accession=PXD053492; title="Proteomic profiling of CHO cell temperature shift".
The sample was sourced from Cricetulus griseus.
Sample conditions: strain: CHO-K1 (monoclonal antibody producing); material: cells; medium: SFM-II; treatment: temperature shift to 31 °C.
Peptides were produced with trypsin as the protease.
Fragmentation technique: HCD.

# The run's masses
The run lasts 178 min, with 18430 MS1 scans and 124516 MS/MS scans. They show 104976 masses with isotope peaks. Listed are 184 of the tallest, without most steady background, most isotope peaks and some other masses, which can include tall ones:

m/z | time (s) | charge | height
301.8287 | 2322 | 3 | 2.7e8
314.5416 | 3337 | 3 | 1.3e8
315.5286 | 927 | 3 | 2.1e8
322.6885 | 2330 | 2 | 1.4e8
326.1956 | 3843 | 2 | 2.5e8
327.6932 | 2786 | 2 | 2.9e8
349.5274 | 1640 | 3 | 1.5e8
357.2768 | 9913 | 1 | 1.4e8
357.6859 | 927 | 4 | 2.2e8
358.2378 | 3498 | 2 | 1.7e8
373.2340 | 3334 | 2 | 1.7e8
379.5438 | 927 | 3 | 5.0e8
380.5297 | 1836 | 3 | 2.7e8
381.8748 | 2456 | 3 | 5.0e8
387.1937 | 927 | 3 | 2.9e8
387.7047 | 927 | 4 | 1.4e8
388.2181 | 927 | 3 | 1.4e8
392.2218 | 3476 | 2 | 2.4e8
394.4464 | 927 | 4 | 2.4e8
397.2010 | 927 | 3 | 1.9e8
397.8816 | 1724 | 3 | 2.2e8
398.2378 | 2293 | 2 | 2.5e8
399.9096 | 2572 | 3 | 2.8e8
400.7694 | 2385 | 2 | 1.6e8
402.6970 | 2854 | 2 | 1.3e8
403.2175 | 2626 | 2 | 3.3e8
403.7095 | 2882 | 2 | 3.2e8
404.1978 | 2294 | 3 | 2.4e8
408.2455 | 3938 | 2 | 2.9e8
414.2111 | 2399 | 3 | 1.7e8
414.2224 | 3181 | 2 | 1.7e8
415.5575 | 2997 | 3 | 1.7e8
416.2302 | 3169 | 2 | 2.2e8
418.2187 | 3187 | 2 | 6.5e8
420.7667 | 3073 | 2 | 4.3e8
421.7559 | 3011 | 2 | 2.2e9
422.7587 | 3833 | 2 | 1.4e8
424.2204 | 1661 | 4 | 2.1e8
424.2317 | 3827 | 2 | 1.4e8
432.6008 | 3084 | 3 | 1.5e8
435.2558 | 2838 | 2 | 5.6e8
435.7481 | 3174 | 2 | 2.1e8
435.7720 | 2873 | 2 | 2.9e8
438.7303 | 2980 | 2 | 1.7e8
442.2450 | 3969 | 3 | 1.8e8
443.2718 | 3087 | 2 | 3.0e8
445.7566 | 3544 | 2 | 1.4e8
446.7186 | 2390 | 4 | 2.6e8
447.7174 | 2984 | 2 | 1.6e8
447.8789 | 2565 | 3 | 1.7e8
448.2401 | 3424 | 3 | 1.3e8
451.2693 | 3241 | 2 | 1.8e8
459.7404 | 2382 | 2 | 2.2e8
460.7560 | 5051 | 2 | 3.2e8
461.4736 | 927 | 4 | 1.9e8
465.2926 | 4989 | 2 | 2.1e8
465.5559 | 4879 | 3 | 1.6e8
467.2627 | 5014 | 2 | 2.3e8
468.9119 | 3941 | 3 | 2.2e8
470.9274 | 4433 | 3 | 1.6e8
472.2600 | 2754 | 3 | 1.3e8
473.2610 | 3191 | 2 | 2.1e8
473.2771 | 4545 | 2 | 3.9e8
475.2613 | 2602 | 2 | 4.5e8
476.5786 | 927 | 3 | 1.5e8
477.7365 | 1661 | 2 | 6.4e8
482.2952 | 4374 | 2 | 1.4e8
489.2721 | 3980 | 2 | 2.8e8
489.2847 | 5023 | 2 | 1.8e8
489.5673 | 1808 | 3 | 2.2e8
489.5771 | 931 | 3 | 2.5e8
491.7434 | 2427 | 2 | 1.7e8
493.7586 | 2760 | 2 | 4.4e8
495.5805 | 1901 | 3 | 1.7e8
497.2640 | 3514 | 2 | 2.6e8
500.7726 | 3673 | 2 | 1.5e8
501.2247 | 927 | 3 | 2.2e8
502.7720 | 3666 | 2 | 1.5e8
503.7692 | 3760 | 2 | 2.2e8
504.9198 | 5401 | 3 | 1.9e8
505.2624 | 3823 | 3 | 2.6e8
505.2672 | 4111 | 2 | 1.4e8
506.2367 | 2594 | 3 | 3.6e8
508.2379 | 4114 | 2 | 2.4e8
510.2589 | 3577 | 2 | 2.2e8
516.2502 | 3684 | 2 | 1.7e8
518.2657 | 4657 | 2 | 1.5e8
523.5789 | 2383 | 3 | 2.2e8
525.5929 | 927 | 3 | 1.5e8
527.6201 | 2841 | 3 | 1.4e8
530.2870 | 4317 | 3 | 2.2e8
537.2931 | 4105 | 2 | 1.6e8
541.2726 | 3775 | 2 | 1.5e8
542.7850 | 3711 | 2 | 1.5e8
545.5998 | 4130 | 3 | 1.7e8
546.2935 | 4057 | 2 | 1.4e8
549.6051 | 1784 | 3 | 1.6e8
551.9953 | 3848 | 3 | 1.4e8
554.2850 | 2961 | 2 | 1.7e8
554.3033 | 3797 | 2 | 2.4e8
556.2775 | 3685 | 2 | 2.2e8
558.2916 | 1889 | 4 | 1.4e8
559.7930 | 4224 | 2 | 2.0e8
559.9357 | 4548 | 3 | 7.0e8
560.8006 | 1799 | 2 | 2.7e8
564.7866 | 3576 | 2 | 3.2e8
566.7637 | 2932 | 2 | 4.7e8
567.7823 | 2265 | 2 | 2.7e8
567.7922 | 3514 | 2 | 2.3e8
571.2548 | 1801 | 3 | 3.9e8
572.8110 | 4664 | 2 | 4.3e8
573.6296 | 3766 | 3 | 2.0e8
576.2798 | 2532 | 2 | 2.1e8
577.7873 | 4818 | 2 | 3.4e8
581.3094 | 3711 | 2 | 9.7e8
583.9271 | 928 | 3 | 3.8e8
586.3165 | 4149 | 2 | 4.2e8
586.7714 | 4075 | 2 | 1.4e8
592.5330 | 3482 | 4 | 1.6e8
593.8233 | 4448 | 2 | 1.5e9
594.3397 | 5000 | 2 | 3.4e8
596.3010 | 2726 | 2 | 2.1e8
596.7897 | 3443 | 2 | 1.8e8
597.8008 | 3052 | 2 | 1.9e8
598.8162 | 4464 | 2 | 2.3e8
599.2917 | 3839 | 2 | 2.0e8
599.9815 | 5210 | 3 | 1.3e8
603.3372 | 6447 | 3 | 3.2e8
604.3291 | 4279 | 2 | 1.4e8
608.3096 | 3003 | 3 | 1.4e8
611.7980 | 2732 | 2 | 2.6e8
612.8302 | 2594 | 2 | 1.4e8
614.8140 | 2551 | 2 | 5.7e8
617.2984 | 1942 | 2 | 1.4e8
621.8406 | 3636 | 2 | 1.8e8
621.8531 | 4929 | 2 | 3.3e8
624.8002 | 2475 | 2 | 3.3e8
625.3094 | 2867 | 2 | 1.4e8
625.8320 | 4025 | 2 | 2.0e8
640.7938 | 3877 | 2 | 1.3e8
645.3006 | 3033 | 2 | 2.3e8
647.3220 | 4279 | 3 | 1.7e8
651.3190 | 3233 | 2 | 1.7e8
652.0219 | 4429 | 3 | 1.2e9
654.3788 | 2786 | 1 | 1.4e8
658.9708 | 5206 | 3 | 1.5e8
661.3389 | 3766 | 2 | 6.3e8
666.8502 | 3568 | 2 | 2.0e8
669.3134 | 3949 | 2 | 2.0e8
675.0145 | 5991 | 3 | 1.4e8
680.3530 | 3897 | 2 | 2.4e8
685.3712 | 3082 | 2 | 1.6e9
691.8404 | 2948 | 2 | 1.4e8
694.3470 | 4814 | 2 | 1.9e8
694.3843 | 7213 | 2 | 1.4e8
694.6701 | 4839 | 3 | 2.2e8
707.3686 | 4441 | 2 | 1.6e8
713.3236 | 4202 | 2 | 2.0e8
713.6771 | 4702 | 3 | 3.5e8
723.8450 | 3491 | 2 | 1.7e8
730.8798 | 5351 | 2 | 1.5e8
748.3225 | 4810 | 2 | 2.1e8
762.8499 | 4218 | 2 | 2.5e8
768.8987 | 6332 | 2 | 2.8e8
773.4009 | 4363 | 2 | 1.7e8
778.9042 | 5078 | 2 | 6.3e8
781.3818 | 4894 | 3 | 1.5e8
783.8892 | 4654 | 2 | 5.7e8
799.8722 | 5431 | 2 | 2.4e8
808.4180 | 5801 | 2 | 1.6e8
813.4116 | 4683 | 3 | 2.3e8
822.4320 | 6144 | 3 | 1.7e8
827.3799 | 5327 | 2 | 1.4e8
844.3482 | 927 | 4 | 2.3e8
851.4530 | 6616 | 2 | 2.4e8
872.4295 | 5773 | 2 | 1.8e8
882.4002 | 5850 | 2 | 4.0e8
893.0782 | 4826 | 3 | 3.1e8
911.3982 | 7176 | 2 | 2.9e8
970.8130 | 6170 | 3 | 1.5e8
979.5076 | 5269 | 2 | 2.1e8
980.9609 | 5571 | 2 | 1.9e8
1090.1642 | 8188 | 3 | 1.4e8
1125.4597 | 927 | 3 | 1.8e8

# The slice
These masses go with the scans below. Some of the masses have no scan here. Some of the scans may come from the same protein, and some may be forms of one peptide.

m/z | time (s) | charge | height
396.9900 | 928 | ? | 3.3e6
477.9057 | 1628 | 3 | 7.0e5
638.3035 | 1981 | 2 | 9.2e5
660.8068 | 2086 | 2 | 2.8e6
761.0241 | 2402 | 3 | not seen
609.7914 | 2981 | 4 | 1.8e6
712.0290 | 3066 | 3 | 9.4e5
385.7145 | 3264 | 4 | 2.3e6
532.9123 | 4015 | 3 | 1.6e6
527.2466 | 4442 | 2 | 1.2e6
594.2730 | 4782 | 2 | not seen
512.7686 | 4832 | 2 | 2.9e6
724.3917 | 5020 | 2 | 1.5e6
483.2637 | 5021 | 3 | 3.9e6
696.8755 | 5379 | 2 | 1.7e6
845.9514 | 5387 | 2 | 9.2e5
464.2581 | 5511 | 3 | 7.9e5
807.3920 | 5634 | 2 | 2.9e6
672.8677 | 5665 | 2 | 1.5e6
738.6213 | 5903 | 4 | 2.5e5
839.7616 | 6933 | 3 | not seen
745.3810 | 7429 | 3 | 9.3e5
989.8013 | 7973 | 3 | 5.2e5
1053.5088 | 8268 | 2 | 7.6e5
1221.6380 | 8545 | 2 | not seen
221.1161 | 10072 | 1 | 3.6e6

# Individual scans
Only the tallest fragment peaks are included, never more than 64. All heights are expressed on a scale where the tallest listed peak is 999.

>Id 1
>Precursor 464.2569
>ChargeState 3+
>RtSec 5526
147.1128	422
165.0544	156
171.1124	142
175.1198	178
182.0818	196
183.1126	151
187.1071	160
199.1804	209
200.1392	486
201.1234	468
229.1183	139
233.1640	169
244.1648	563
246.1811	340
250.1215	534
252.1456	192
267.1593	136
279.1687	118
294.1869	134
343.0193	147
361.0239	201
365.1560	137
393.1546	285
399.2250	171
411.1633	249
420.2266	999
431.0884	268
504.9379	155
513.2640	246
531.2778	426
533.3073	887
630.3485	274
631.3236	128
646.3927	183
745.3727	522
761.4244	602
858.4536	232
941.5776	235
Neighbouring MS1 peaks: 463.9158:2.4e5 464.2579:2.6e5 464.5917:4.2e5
Ions assigned: 147.11 (y1), 250.12 (y2), 420.23 (y4), 533.31 (y5), 267.16 (y5++), 646.39 (y6), 761.42 (y7), 531.28 (b5), 630.35 (b6), 745.37 (b7), 858.45 (b8), 513.26 (b5-H2O), 171.11 (int IG), 183.11 (int SL-H2O), 201.12 (int SL), 229.12 (int DI), 399.23 (int DIIG)
Suggested sequence: SKDSLVDIIGICK
Reliability: 0.99
Source protein: Replication protein A subunit (Rpa1, A0A8C2LNG9)

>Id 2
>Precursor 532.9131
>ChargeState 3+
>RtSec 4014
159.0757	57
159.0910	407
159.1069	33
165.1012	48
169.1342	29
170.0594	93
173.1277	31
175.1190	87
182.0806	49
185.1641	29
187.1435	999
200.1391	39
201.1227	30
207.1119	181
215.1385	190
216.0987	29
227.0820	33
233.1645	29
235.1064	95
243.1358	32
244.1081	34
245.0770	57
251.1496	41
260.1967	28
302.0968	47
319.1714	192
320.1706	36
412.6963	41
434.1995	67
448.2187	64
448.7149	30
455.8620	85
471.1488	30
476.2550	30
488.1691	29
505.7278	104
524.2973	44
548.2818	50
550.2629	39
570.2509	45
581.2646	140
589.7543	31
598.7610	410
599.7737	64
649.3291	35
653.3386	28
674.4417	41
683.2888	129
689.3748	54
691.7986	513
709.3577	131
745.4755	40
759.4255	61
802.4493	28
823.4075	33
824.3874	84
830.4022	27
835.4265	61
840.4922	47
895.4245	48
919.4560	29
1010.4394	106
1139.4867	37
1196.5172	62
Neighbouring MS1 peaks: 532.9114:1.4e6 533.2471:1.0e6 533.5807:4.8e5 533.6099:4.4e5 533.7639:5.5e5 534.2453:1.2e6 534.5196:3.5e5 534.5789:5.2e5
Ions assigned: 175.12 (y1), 319.17 (y3), 434.20 (y4), 581.26 (y5), 709.36 (y6), 824.39 (y7), 412.70 (y7++), 895.42 (y8), 448.22 (y8++), 1010.44 (y9), 505.73 (y9++), 1139.49 (y10), 570.25 (y10++), 1196.52 (y11), 598.76 (y11++), 691.80 (y12++), 215.14 (b2), 589.75 (y11-H2O++), 683.29 (y12-NH3++), 187.14 (a2), 244.11 (int WG), 245.08 (int ED), 302.10 (int GED), 159.09 (imm(W))
Suggested sequence: TLWGEDADKFDGSR
Reliability: 0.99
Source protein: Replication protein A subunit (Rpa1, A0A8C2LNG9)

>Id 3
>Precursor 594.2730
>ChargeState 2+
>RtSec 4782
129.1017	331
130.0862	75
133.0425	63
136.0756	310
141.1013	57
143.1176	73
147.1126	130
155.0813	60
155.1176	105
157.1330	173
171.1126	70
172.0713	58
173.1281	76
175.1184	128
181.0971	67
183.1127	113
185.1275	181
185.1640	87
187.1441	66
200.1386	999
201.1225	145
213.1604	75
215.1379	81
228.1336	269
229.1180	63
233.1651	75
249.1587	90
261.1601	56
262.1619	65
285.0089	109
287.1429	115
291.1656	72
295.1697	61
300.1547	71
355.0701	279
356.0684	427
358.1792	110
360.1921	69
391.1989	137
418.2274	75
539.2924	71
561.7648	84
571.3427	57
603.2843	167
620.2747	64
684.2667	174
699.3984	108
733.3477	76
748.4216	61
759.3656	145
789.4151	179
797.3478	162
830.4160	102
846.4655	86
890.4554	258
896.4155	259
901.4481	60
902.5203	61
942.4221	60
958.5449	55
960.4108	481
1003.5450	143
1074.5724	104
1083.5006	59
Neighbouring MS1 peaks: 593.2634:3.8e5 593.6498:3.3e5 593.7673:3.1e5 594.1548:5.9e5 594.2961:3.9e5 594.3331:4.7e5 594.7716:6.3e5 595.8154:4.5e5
Ions assigned: 147.11 (y1), 291.17 (y3), 684.27 (y6), 797.35 (y7), 960.41 (y8), 228.13 (b2), 391.20 (b3), 129.10 (y1-H2O), 130.09 (y1-NH3), 733.35 (y7-CH4SO), 896.42 (y8-CH4SO), 200.14 (a2), 136.08 (imm(Y))
Suggested sequence: NIYLMDM(+15.99)SGK
Reliability: 0.60
Next best: NIYLM(+15.99)DMSGK (prob. 0.40)
The site of the modification is ambiguous.
Source protein: Replication protein A subunit (Rpa1, A0A8C2LNG9)

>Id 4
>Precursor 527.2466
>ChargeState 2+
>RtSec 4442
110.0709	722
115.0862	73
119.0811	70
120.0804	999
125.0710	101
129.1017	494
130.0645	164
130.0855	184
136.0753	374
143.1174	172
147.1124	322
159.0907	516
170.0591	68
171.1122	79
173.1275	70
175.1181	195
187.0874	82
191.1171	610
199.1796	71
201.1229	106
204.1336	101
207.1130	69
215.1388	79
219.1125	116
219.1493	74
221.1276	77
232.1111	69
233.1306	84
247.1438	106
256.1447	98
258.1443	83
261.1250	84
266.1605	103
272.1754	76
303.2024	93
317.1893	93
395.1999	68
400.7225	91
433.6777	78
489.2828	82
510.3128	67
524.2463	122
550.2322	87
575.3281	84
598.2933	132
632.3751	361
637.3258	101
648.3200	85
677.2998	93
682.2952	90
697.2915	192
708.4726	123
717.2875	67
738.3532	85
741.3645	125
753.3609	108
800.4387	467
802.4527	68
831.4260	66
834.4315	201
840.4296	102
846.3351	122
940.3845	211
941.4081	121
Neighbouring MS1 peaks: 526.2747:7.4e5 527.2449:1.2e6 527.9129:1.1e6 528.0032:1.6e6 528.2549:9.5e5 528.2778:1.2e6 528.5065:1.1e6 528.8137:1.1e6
Ions assigned: 147.11 (y1), 550.23 (y4), 697.29 (y5), 940.38 (y7), 171.11 (b2), 129.10 (y1-H2O), 130.09 (y1-NH3), 258.14 (y2-NH3), 433.68 (y6-NH3++), 143.12 (a2), 120.08 (imm(F)), 159.09 (imm(W))
Suggested sequence: LGWFDC(+57.02)QK
Reliability: 0.90
Source protein: Exportin-7 isoform X2 (Xpo7, A0A9J7HD08)
Probable co-eluting peptide: RDDGSWEVIEGYR [z=3] - 175.12 (y1), 395.20 (y3), 524.25 (y4), 637.33 (y5), 717.29 (b6), 846.34 (b7)

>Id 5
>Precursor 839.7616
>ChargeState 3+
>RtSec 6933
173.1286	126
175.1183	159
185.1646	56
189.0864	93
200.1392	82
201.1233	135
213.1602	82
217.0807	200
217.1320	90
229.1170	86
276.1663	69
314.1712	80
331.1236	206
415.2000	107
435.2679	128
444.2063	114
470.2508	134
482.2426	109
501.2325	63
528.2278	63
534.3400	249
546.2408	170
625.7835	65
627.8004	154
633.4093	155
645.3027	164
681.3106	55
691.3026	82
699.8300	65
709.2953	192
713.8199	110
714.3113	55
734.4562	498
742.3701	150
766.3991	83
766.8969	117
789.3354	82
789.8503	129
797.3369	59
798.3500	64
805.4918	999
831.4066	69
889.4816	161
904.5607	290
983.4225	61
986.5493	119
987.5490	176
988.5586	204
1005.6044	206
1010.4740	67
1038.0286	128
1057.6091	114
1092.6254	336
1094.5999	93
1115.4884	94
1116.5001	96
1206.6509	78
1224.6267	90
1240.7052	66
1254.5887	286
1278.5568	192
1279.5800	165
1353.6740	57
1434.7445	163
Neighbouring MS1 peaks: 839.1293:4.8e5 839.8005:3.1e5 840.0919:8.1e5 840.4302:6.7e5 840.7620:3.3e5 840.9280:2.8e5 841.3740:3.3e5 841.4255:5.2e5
Ions assigned: 175.12 (y1), 435.27 (y3), 534.34 (y4), 633.41 (y5), 734.46 (y6), 805.49 (y7), 904.56 (y8), 1005.60 (y9), 1092.63 (y10), 217.08 (b2), 331.12 (b3), 444.21 (b4), 501.23 (b5), 1115.49 (b11), 1278.56 (b12), 798.35 (b15-H2O++), 189.09 (a2), 173.13 (int TV-CO), 200.14 (int KA), 201.12 (int TV), 1116.50 (b11 iso1)
Suggested sequence: SENLGQGDKADYFSTVATVVFLR
Reliability: 0.90
Source protein: Replication protein A subunit (Rpa1, A0A8C2LNG9)

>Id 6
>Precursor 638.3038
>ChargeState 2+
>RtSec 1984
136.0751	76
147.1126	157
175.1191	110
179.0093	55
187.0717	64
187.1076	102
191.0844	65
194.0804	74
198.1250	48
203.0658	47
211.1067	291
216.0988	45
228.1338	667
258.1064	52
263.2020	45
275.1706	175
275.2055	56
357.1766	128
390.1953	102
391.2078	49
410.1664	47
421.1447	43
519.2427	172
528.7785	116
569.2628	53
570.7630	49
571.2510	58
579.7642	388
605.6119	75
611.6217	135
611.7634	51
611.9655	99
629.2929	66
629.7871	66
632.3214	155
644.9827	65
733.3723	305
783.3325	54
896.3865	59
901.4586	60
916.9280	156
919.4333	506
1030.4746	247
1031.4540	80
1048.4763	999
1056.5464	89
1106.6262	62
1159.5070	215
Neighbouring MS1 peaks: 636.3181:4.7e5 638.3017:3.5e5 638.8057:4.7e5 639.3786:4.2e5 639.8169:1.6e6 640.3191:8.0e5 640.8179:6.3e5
Ions assigned: 147.11 (y1), 275.17 (y3), 390.20 (y4), 519.24 (y5), 632.32 (y6), 733.37 (y7), 919.43 (y9), 1048.48 (y10), 228.13 (b2), 357.18 (b3), 1030.47 (y10-H2O), 1031.45 (y10-NH3), 1159.51 (y11-NH3), 579.76 (y11-H2O++), 211.11 (b2-NH3), 629.79 (parent-NH3++), 187.07 (int EG), 258.11 (int QE)
Suggested sequence: VQEGETIEDGAK
Reliability: 0.99
Source protein: Oxidized purine nucleoside triphosphate hydrolase (Nudt1, A0A9J7FVR0)

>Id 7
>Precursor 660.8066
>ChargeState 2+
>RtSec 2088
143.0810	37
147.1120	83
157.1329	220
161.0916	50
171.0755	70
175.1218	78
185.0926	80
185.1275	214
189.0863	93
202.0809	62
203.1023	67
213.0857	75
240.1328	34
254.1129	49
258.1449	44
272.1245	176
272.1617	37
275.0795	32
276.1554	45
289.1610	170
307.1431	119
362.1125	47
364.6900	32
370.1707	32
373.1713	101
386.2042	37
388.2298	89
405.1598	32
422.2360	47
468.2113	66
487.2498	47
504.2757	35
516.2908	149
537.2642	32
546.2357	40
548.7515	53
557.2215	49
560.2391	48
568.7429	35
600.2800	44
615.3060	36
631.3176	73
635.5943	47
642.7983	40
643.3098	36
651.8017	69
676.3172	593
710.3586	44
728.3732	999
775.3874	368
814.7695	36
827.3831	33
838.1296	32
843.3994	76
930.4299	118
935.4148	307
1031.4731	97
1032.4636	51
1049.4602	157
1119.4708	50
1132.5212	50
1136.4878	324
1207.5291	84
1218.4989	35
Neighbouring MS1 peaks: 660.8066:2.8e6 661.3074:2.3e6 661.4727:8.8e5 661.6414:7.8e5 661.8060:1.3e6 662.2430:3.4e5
Ions assigned: 175.12 (y1), 289.16 (y2), 388.23 (y3), 516.29 (y4), 676.32 (y5), 775.39 (y6), 935.41 (y7), 468.21 (y7++), 1049.46 (y8), 1136.49 (y9), 568.74 (y9++), 1207.53 (y10), 185.13 (b2), 272.16 (b3), 386.20 (b4), 546.24 (b5), 1032.46 (b9), 1119.47 (y9-NH3), 560.24 (y9-NH3++), 157.13 (a2), 651.80 (parent-H2O++), 202.08 (int SN), 275.08 (int NC(+57.02)), 362.11 (int SNC(+57.02))
Suggested sequence: LASNC(+57.02)VC(+57.02)QVNR
Reliability: 0.99
Source protein: Replication protein A subunit (Rpa1, A0A8C2LNG9)

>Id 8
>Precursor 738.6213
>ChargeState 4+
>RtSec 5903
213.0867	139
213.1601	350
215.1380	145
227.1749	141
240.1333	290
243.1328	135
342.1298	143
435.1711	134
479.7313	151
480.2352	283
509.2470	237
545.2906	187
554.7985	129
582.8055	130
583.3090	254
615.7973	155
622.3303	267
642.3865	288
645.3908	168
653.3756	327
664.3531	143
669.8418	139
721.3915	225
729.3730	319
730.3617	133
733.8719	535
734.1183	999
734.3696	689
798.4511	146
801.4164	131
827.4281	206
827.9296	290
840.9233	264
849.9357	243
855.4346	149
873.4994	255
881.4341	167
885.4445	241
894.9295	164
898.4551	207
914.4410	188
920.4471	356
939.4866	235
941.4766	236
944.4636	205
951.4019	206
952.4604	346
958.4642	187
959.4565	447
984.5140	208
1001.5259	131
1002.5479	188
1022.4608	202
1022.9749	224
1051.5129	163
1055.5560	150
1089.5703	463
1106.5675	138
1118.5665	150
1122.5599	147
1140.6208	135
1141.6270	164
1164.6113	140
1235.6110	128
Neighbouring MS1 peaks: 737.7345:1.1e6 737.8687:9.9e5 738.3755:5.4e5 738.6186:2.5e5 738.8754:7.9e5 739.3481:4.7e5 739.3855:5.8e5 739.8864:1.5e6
Ions assigned: none
Suggested sequence: unknown

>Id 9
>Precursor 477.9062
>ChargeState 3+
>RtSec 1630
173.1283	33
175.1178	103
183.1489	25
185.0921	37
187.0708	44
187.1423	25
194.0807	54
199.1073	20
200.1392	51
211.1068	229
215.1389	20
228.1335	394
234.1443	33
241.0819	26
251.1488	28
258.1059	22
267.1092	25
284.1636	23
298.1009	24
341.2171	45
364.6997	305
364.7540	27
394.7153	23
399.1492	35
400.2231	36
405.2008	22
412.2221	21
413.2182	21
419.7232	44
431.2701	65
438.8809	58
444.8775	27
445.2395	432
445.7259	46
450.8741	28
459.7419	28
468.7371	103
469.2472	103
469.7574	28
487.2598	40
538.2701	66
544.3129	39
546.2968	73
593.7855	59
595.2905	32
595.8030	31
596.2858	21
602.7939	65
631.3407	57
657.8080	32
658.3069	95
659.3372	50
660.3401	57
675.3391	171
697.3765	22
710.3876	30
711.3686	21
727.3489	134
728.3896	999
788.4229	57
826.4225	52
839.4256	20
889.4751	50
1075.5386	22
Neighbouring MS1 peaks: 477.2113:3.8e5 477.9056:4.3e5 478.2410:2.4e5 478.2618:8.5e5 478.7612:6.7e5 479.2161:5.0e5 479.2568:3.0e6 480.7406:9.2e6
Compared with scan 6, the neutral mass is about 156.10 Da heavier. Recurring here: that scan's b2. Shifted by that mass: scan 6's y3 to 431.27 (y4 here), y4 to 546.30 (y5 here), y5 to 675.34 (y6 here), y6 to 788.42 (y7 here), y7 to 889.48 (y8 here).
Ions assigned: 175.12 (y1), 431.27 (y4), 546.30 (y5), 675.34 (y6), 788.42 (y7), 394.72 (y7++), 889.48 (y8), 445.24 (y8++), 1075.54 (y10), 538.27 (y10++), 602.79 (y11++), 228.13 (b2), 658.31 (y6-NH3), 593.79 (y11-H2O++), 211.11 (b2-NH3), 200.14 (a2)
Suggested sequence: VQEGETIEDGAKR
Reliability: 0.99
Source protein: Oxidized purine nucleoside triphosphate hydrolase (Nudt1, A0A9J7FVR0)

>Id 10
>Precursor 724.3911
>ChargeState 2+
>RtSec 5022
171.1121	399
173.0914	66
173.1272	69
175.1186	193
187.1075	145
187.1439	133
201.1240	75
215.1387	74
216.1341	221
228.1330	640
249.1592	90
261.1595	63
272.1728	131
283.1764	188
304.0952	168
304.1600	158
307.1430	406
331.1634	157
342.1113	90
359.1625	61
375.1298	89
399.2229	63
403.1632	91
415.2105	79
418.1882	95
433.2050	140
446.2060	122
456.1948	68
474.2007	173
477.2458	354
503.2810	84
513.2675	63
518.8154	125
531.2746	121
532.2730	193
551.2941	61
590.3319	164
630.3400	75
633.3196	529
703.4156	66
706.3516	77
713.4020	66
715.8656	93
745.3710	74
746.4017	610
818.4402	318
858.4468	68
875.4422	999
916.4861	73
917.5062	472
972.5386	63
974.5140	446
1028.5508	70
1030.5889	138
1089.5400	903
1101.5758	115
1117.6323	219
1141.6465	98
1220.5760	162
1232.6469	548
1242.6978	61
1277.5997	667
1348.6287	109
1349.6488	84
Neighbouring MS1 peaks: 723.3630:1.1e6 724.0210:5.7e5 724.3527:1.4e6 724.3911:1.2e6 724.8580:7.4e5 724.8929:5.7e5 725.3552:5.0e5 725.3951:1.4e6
Compared with scan 1, this peptide measures about 57.02 Da heavier. The peaks in common include scan 1's b5, b6, b7 and b8. Shifted by that mass: scan 1's y2 to 307.14, y4 to 477.25, y5 to 590.33, y6 to 703.42, y7 to 818.44.
Ions assigned: 307.14 (y2), 477.25 (y4), 590.33 (y5), 703.42 (y6), 818.44 (y7), 917.51 (y8), 1030.59 (y9), 1117.63 (y10), 1232.65 (y11), 216.13 (b2), 331.16 (b3), 418.19 (b4), 531.27 (b5), 630.34 (b6), 745.37 (b7), 858.45 (b8), 1028.55 (b10), 1141.65 (b11), 513.27 (b5-H2O), 503.28 (a5), 399.22 (int DIIG)
Suggested sequence: SKDSLVDIIGIC(+57.02)K
Reliability: 0.99
Source protein: Replication protein A subunit (Rpa1, A0A8C2LNG9)
Probable co-eluting peptide: VAGMDVELTVEER [z=2] - 171.11 (b2), 175.12 (y1), 228.13 (b3), 304.16 (y2), 433.21 (y3), 474.20 (b5), 532.27 (y4), 633.32 (y5), 746.40 (y6), 875.44 (y7), 974.51 (y8), 1089.54 (y9), 1220.58 (y10), 1277.60 (y11), 1348.63 (y12)

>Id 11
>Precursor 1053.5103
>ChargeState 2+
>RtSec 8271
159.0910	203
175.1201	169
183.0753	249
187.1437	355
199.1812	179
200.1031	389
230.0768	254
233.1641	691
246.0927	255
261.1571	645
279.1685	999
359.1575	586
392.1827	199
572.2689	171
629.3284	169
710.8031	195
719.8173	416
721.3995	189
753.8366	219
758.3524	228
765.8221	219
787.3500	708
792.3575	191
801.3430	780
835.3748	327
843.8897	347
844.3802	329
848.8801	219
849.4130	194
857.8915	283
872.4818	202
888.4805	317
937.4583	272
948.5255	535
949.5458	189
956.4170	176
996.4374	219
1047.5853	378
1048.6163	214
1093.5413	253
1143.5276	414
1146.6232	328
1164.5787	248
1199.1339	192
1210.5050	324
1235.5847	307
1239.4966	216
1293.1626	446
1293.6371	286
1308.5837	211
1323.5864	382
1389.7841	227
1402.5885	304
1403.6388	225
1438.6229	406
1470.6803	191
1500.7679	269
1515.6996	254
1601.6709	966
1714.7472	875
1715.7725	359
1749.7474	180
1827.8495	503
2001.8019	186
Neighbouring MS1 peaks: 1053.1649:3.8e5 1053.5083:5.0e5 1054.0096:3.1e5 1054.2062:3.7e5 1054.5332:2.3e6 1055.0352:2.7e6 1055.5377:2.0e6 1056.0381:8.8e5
Ions assigned: 279.17 (y2), 200.10 (b2), 572.27 (b6), 758.35 (b7), 1210.51 (b11), 1323.59 (b12), 1438.62 (b13), 719.82 (b13++), 1601.67 (b14), 801.34 (b14++), 1714.75 (b15), 857.89 (b15++), 1827.85 (b16), 261.16 (y2-H2O), 183.08 (b2-NH3), 710.80 (b13-H2O++), 848.88 (b15-H2O++), 392.18 (int IDY), 159.09 (imm(W))
Suggested sequence: AQSDGIWGEHEIDYILFL
Reliability: 0.99
Source protein: Isopentenyl-diphosphate Delta-isomerase 1 (Idi1, G3GR90)

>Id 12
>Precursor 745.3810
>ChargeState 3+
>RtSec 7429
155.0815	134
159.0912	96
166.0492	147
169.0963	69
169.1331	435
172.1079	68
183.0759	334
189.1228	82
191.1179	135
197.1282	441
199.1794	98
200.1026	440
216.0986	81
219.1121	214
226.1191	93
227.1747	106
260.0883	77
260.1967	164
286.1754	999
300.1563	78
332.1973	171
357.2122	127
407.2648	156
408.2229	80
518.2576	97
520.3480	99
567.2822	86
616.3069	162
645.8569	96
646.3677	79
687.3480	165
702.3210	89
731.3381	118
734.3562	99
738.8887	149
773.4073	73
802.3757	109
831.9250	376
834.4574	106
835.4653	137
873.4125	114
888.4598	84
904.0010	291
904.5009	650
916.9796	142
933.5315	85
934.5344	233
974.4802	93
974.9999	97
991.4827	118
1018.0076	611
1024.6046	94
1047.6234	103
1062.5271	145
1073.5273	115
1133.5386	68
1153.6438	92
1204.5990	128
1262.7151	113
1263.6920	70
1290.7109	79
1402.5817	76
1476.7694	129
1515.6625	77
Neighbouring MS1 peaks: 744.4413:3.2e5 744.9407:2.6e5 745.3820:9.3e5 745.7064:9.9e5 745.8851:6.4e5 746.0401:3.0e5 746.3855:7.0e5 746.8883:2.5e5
Ions assigned: 260.20 (y2), 407.26 (y3), 520.35 (y4), 1024.60 (y8), 1153.64 (y9), 1290.71 (y10), 645.86 (y10++), 1476.77 (y12), 738.89 (y12++), 831.93 (y13++), 888.46 (y14++), 916.98 (y15++), 1018.01 (y17++), 200.10 (b2), 1073.53 (y18-NH3++), 183.08 (b2-NH3), 172.11 (a2), 260.09 (int SDG), 159.09 (imm(W))
Suggested sequence: AQSDGIWGEHEIDYILFLK
Reliability: 0.90
Source protein: Isopentenyl-diphosphate Delta-isomerase 1 (Idi1, G3GR90)

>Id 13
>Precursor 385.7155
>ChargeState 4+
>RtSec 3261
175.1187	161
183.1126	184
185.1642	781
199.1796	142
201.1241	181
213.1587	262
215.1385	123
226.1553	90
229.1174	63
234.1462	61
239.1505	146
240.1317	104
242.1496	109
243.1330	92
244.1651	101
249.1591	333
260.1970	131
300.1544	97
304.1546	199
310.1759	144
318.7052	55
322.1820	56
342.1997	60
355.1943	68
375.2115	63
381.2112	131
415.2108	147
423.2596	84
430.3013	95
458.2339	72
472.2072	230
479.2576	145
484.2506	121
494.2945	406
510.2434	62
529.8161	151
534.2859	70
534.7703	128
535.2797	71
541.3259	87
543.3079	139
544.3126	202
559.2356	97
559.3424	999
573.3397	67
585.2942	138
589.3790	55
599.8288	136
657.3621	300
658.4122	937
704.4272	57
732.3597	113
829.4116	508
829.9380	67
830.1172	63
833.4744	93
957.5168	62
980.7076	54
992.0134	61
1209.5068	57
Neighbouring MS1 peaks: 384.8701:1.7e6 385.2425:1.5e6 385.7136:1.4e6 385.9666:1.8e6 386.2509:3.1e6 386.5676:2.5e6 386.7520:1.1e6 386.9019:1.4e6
Ions assigned: 175.12 (y1), 472.21 (y3), 585.29 (y4), 732.36 (y5), 829.41 (y6), 415.21 (y6++), 479.26 (y7++), 599.83 (y9++), 243.13 (b2), 342.20 (b3), 534.77 (y8-NH3++), 215.14 (a2), 381.21 (parent-H2O++++)
Suggested sequence: IEVLQKPFIC(+57.02)HR
Reliability: 0.99
Source protein: peptidylprolyl isomerase (Fkbp14, A0A9J7KCM6)

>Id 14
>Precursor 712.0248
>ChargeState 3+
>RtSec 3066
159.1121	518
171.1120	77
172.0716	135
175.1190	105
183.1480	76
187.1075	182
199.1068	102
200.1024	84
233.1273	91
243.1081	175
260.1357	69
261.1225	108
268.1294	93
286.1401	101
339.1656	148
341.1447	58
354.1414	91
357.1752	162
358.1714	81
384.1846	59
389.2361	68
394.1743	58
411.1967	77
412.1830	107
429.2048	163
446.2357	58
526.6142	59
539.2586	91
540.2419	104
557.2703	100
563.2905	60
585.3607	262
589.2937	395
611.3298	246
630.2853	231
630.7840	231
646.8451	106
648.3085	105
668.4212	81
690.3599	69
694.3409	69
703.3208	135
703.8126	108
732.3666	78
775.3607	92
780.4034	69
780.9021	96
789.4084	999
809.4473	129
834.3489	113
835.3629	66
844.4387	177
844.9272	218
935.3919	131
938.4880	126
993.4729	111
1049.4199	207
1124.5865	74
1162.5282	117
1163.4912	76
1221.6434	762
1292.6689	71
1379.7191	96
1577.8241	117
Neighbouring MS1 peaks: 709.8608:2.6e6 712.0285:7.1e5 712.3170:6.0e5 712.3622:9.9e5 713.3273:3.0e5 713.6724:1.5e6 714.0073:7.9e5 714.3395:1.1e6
Ions assigned: 389.24 (y3), 585.36 (y5), 809.45 (y7), 938.49 (y8), 1124.59 (y10), 1221.64 (y11), 611.33 (y11++), 1292.67 (y12), 646.85 (y12++), 1379.72 (y13), 690.36 (y13++), 1577.82 (y15), 789.41 (y15++), 187.11 (b2), 358.17 (b4), 429.20 (b5), 557.27 (b6), 775.36 (b16++), 732.37 (y14-NH3++), 780.40 (y15-H2O++), 780.90 (y15-NH3++), 844.44 (y16-H2O++), 844.93 (y16-NH3++), 341.14 (b4-NH3), 411.20 (b5-H2O), 412.18 (b5-NH3), 539.26 (b6-H2O), 540.24 (b6-NH3), 993.47 (b11-NH3), 159.11 (a2), 171.11 (int PT-CO), 172.07 (int GN), 199.11 (int PT), 200.10 (int AQ), 243.11 (int GNA), 268.13 (int PTS-H2O), 286.14 (int PTS), 354.14 (int ESH), 357.18 (int PTSA)
Suggested sequence: SVGNAQPTSAPSVESHPVLEK
Reliability: 0.99
Source protein: YTH domain-containing family protein (Ythdf1, A0A8C2QJ66)

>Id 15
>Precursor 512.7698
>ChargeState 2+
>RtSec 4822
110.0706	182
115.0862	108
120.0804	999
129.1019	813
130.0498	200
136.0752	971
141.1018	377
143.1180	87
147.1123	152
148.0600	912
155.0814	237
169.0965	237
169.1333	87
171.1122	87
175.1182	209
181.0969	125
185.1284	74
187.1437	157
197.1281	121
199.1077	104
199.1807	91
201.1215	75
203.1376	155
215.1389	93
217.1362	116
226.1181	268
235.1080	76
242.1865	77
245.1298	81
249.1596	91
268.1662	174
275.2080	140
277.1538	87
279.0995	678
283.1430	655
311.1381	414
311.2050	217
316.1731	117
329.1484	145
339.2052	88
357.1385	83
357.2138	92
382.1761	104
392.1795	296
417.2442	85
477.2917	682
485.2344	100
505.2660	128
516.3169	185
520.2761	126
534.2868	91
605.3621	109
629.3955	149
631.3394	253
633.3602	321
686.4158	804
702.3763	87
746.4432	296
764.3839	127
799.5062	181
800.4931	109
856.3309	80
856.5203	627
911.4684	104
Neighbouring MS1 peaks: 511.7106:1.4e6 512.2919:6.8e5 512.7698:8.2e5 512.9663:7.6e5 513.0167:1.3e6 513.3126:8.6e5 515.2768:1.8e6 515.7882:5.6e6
Ions assigned: 148.06 (y1), 279.10 (y2), 392.18 (y3), 505.27 (y4), 911.47 (y7), 242.19 (b2), 357.21 (b3), 520.28 (b4), 633.36 (b5), 746.44 (b6), 130.05 (y1-H2O), 339.21 (b3-H2O), 605.36 (a5), 136.08 (imm(Y))
Suggested sequence: IKDYLLME
Reliability: 0.99
Source protein: 26S proteasome regulatory subunit 4 (Psmc1, A0A3L7HI87)

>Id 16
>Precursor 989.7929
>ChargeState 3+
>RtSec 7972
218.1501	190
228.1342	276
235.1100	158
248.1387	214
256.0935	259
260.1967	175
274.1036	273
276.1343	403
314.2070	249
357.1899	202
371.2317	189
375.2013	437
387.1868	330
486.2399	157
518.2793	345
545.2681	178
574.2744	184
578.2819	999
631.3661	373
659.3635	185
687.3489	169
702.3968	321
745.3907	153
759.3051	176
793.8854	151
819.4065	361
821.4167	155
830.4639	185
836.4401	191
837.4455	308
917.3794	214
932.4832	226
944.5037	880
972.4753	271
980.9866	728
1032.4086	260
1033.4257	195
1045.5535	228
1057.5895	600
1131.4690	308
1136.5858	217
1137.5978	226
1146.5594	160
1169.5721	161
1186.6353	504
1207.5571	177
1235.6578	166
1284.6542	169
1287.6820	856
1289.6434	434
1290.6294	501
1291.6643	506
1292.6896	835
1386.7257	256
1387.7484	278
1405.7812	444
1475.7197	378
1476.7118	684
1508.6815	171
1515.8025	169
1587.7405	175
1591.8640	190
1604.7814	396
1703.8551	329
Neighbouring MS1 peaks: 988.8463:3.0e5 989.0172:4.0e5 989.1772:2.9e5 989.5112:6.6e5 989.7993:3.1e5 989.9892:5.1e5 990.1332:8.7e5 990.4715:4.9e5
Ions assigned: 260.20 (y2), 518.28 (y4), 631.37 (y5), 702.40 (y6), 830.46 (y7), 944.50 (y8), 1057.59 (y9), 1186.64 (y10), 1287.68 (y11), 1386.73 (y12), 1515.80 (y13), 759.31 (b7), 917.38 (b9), 1032.41 (b10), 1131.47 (b11), 371.23 (y3-H2O), 274.10 (a3), 387.19 (int GLSE)
Suggested sequence: EDGLSEQSADVSSFEVTELNQALEEIK
Reliability: 0.90
Source protein: Serine/threonine-protein kinase RIO2 (I79_006168, G3H742)
Probable co-eluting peptide: QFVQWDELLC(+57.02)QLEAAK [z=2] - 218.15 (y2), 276.13 (b2), 375.20 (b3), 819.41 (y7), 932.48 (y8), 1289.64 (y11), 1475.72 (y12)

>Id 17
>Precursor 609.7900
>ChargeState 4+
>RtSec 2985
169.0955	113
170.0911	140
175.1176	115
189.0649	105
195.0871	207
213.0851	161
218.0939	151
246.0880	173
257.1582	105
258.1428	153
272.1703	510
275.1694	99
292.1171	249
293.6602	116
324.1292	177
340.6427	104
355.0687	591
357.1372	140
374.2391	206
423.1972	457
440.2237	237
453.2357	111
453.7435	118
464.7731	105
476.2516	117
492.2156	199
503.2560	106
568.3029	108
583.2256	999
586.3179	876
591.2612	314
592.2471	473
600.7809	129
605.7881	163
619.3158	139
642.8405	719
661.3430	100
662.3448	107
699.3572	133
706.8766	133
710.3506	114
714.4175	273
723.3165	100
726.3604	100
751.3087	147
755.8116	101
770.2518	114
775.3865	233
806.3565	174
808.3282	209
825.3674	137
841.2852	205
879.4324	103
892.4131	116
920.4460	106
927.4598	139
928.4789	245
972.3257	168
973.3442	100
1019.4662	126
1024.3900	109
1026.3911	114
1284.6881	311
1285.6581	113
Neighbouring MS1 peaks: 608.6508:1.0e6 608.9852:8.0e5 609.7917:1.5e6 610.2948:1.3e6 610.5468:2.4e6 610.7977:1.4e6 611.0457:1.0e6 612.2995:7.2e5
Ions assigned: none
Suggested sequence: unassigned

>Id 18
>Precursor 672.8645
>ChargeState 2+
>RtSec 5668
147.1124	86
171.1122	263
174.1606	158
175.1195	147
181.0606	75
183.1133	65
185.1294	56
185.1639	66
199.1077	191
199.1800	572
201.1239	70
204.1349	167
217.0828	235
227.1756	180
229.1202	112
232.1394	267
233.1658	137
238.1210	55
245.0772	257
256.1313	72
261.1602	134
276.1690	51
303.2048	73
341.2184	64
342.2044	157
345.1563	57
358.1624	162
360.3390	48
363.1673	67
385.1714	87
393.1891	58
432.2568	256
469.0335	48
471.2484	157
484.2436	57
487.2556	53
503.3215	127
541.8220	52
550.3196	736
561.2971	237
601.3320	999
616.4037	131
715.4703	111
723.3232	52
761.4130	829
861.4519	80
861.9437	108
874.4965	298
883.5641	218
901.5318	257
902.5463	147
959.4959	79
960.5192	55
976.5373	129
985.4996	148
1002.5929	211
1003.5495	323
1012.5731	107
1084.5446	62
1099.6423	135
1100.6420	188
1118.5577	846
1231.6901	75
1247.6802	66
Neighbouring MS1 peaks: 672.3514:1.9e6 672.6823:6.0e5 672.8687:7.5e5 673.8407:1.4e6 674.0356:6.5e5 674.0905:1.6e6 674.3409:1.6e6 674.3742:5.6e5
Ions assigned: 175.12 (y1), 276.17 (y2), 432.26 (y4), 561.30 (y5), 761.41 (y7), 874.50 (y8), 1003.55 (y9), 1118.56 (y10), 227.18 (b2), 342.20 (b3), 471.25 (b4), 199.18 (a2), 358.16 (int LDE)
Suggested sequence: LLDELSLEGVTR
Reliability: 0.90
Source protein: NAD-dependent protein deacetylase (Sirt2, A0A8C2MXH6)

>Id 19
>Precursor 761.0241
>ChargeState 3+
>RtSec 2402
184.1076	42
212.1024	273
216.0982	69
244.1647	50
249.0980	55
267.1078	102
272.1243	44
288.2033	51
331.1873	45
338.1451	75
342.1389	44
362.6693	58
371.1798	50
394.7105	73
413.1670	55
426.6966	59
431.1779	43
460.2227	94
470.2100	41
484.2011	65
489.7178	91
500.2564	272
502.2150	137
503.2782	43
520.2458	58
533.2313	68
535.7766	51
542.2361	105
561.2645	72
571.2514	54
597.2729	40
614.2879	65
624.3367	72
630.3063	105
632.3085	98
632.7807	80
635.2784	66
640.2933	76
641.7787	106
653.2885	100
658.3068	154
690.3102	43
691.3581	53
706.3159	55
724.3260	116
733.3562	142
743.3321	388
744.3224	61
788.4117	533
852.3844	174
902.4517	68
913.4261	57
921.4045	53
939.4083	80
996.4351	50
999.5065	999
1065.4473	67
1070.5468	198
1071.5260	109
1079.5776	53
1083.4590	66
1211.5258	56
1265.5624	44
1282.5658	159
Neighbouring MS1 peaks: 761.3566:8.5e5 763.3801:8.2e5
Ions assigned: 244.16 (y2), 503.28 (y5), 691.36 (y7), 788.41 (y8), 394.71 (y8++), 902.45 (y9), 999.51 (y10), 500.26 (y10++), 1070.55 (y11), 535.78 (y11++), 267.11 (b2), 338.15 (b3), 653.29 (b6), 724.33 (b7), 362.67 (b7++), 852.38 (b8), 426.70 (b8++), 939.41 (b9), 470.21 (b9++), 996.44 (b10), 1083.46 (b11), 542.24 (b11++), 1211.53 (b12), 1282.57 (b13), 641.78 (b13++), 690.31 (b14++), 249.10 (b2-H2O), 520.25 (b5-H2O), 635.28 (b6-H2O), 706.32 (b7-H2O), 921.40 (b9-H2O), 489.72 (b10-H2O++), 1065.45 (b11-H2O), 533.23 (b11-H2O++), 632.78 (b13-H2O++), 184.11 (int PN-CO), 212.10 (int PN), 216.10 (int QS)
Suggested sequence: EHASIDAQSGSQAPNPSTATSPK
Reliability: 0.99
Source protein: NAD-dependent protein deacetylase (Sirt2, A0A8C2MXH6)

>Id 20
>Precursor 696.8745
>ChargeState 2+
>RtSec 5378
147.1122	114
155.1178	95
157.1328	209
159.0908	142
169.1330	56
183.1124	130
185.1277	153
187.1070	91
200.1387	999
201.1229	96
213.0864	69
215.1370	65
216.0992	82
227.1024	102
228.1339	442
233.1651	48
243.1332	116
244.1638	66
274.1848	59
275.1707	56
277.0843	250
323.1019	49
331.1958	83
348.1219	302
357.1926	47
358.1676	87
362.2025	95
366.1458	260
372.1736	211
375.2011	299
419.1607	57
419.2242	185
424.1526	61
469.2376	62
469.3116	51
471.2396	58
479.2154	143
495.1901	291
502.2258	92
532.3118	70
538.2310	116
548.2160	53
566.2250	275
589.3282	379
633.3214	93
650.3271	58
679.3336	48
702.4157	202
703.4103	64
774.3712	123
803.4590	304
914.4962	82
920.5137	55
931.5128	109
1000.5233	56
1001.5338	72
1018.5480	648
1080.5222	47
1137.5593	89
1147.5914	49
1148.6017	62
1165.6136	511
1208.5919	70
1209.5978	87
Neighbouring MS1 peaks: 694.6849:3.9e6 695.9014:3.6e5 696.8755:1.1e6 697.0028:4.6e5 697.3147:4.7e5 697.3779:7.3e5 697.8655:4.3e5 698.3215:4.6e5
Ions assigned: 147.11 (y1), 275.17 (y2), 362.20 (y3), 419.22 (y4), 532.31 (y5), 589.33 (y6), 702.42 (y7), 803.46 (y8), 931.51 (y9), 1018.55 (y10), 1165.61 (y11), 228.13 (b2), 375.20 (b3), 914.50 (y9-NH3), 357.19 (b3-H2O), 200.14 (a2), 215.14 (int TL), 216.10 (int SQ)
Suggested sequence: NLFSQTLGLGSQK
Reliability: 0.99
Source protein: NAD-dependent protein deacetylase (Sirt2, A0A8C2MXH6)

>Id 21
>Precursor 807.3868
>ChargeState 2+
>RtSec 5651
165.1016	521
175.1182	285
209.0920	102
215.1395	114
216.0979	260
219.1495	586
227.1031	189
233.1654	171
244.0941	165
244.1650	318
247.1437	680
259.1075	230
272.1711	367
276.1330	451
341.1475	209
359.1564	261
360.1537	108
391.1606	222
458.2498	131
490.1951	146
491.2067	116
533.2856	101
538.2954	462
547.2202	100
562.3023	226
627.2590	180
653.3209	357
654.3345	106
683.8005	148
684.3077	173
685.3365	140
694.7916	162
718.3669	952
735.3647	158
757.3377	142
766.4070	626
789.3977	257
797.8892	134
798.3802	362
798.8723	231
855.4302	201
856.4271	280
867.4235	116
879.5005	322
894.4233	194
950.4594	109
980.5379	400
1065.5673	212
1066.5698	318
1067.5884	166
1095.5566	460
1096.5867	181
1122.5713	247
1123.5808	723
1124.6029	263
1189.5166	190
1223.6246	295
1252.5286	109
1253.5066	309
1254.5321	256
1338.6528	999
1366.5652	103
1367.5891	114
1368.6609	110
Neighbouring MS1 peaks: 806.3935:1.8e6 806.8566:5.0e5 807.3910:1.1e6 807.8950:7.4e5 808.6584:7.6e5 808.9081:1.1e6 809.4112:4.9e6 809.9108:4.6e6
Ions assigned: 175.12 (y1), 538.30 (y4), 653.32 (y5), 766.41 (y6), 879.50 (y7), 980.54 (y8), 1095.56 (y9), 1223.62 (y10), 1338.65 (y11), 276.13 (b2), 391.16 (b3), 259.11 (b2-NH3), 798.38 (parent-H2O++), 798.87 (parent-NH3++)
Suggested sequence: FQDQDTILDYSLR
Reliability: 0.99
Source protein: Oxidized purine nucleoside triphosphate hydrolase (Nudt1, A0A9J7FVR0)

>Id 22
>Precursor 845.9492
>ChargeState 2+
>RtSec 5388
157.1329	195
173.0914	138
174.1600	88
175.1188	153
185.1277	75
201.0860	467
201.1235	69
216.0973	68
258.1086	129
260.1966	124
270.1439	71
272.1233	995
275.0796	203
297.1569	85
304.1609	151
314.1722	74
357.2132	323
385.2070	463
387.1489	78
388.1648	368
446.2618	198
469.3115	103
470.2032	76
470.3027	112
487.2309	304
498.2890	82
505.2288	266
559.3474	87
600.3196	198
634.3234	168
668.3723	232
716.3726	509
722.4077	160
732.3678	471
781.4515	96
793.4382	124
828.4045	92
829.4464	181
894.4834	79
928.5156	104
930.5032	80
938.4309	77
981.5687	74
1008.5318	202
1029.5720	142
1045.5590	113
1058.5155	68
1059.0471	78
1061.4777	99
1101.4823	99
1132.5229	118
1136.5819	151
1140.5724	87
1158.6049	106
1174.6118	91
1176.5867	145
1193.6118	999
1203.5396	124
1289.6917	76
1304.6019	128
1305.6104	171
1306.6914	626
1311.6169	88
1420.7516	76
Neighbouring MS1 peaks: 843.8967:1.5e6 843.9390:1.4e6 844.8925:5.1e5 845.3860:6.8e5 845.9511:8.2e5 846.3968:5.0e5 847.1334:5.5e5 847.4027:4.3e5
Ions assigned: 260.20 (y2), 446.26 (y4), 559.35 (y5), 722.41 (y6), 793.44 (y7), 894.48 (y8), 1008.53 (y9), 1136.58 (y10), 1193.61 (y11), 1306.69 (y12), 201.09 (b2), 272.12 (b3), 385.21 (b4), 498.29 (b5), 1176.59 (y11-NH3), 1289.69 (y12-NH3), 173.09 (a2), 357.21 (a4), 157.13 (int AI-CO), 185.13 (int AI), 216.10 (int NT), 314.17 (int EAI)
Suggested sequence: AEAILGQNTAYLGELK
Reliability: 0.99
Source protein: Replication protein A subunit (Rpa1, A0A8C2LNG9)

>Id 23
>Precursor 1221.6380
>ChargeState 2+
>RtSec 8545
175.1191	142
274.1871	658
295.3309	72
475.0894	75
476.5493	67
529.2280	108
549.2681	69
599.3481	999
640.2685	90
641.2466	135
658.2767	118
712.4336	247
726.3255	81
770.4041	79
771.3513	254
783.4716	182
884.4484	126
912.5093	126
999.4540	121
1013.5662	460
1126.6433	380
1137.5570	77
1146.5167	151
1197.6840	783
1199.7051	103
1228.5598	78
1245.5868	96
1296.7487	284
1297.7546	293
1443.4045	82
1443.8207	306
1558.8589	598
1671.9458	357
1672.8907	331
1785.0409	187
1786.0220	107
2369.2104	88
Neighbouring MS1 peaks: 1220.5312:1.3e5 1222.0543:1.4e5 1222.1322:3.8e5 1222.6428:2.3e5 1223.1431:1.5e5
Ions assigned: 175.12 (y1), 274.19 (y2), 599.35 (y5), 712.43 (y6), 783.47 (y7), 912.51 (y8), 1013.57 (y9), 1126.64 (y10), 1197.68 (y11), 1296.75 (y12), 1443.82 (y13), 1558.86 (y14), 1671.95 (y15), 1785.04 (y16), 529.23 (b5), 658.28 (b6), 771.35 (b7), 884.45 (b8), 999.45 (b9), 1146.52 (b10), 1245.59 (b11), 640.27 (b6-H2O), 641.25 (b6-NH3), 1228.56 (b11-NH3), 1297.75 (y12 iso1)
Suggested sequence: GLNEDELLDFVALTEALPLDVR
Reliability: 0.99
Source protein: Molybdenum cofactor biosynthesis protein 1 (Mocs1, A0A8C2MQC8)

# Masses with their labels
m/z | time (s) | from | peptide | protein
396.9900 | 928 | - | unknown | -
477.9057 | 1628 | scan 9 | VQEGETIEDGAKR | Nudt1
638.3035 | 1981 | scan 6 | VQEGETIEDGAK | Nudt1
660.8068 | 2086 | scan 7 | LASNC(+57.02)VC(+57.02)QVNR | Rpa1
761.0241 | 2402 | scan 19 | EHASIDAQSGSQAPNPSTATSPK | Sirt2
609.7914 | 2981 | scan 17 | unknown | -
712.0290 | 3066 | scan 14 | SVGNAQPTSAPSVESHPVLEK | Ythdf1
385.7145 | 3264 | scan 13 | IEVLQKPFIC(+57.02)HR | Fkbp14
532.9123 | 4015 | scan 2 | TLWGEDADKFDGSR | Rpa1
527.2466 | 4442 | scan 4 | LGWFDC(+57.02)QK | Xpo7
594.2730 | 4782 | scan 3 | NIYLMDM(+15.99)SGK (site uncertain) | Rpa1
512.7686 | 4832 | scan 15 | IKDYLLME | Psmc1
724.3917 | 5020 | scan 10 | SKDSLVDIIGIC(+57.02)K | Rpa1
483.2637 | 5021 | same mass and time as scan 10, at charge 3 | SKDSLVDIIGIC(+57.02)K | Rpa1
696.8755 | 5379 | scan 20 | NLFSQTLGLGSQK | Sirt2
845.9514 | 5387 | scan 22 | AEAILGQNTAYLGELK | Rpa1
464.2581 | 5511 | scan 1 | SKDSLVDIIGICK | Rpa1
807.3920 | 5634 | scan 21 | FQDQDTILDYSLR | Nudt1
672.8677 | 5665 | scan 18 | LLDELSLEGVTR | Sirt2
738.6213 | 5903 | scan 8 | unknown | -
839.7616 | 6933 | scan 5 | SENLGQGDKADYFSTVATVVFLR | Rpa1
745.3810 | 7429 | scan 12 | AQSDGIWGEHEIDYILFLK | Idi1
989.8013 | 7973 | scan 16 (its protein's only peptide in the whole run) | EDGLSEQSADVSSFEVTELNQALEEIK | Serine/threonine-protein kinase RIO2 (G3H742) (rests on one peptide)
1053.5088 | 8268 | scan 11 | AQSDGIWGEHEIDYILFL | Idi1
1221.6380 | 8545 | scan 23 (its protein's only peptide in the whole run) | GLNEDELLDFVALTEALPLDVR | Mocs1 (rests on one peptide)
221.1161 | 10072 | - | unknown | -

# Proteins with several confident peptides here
- Scans 1, 2, 3, 5, 7, 10 and 22: 6 peptides of Replication protein A subunit (Rpa1, A0A8C2LNG9). These scans cover residues 71-81, 317-329, 350-359, 364-377, 455-477 and 541-556 of its 619 residues.
- Scans 6, 9 and 21: 3 peptides of Oxidized purine nucleoside triphosphate hydrolase (Nudt1, A0A9J7FVR0). These scans cover residues 48-60 and 148-160 of its 165 residues.
- Scans 11 and 12: 2 peptides of Isopentenyl-diphosphate Delta-isomerase 1 (Idi1, G3GR90). These scans cover residues 196-214 of its 285 residues.
- Scans 18, 19 and 20: 3 peptides of NAD-dependent protein deacetylase (Sirt2, A0A8C2MXH6). These scans cover residues 43-55, 58-69 and 348-370 of its 389 residues.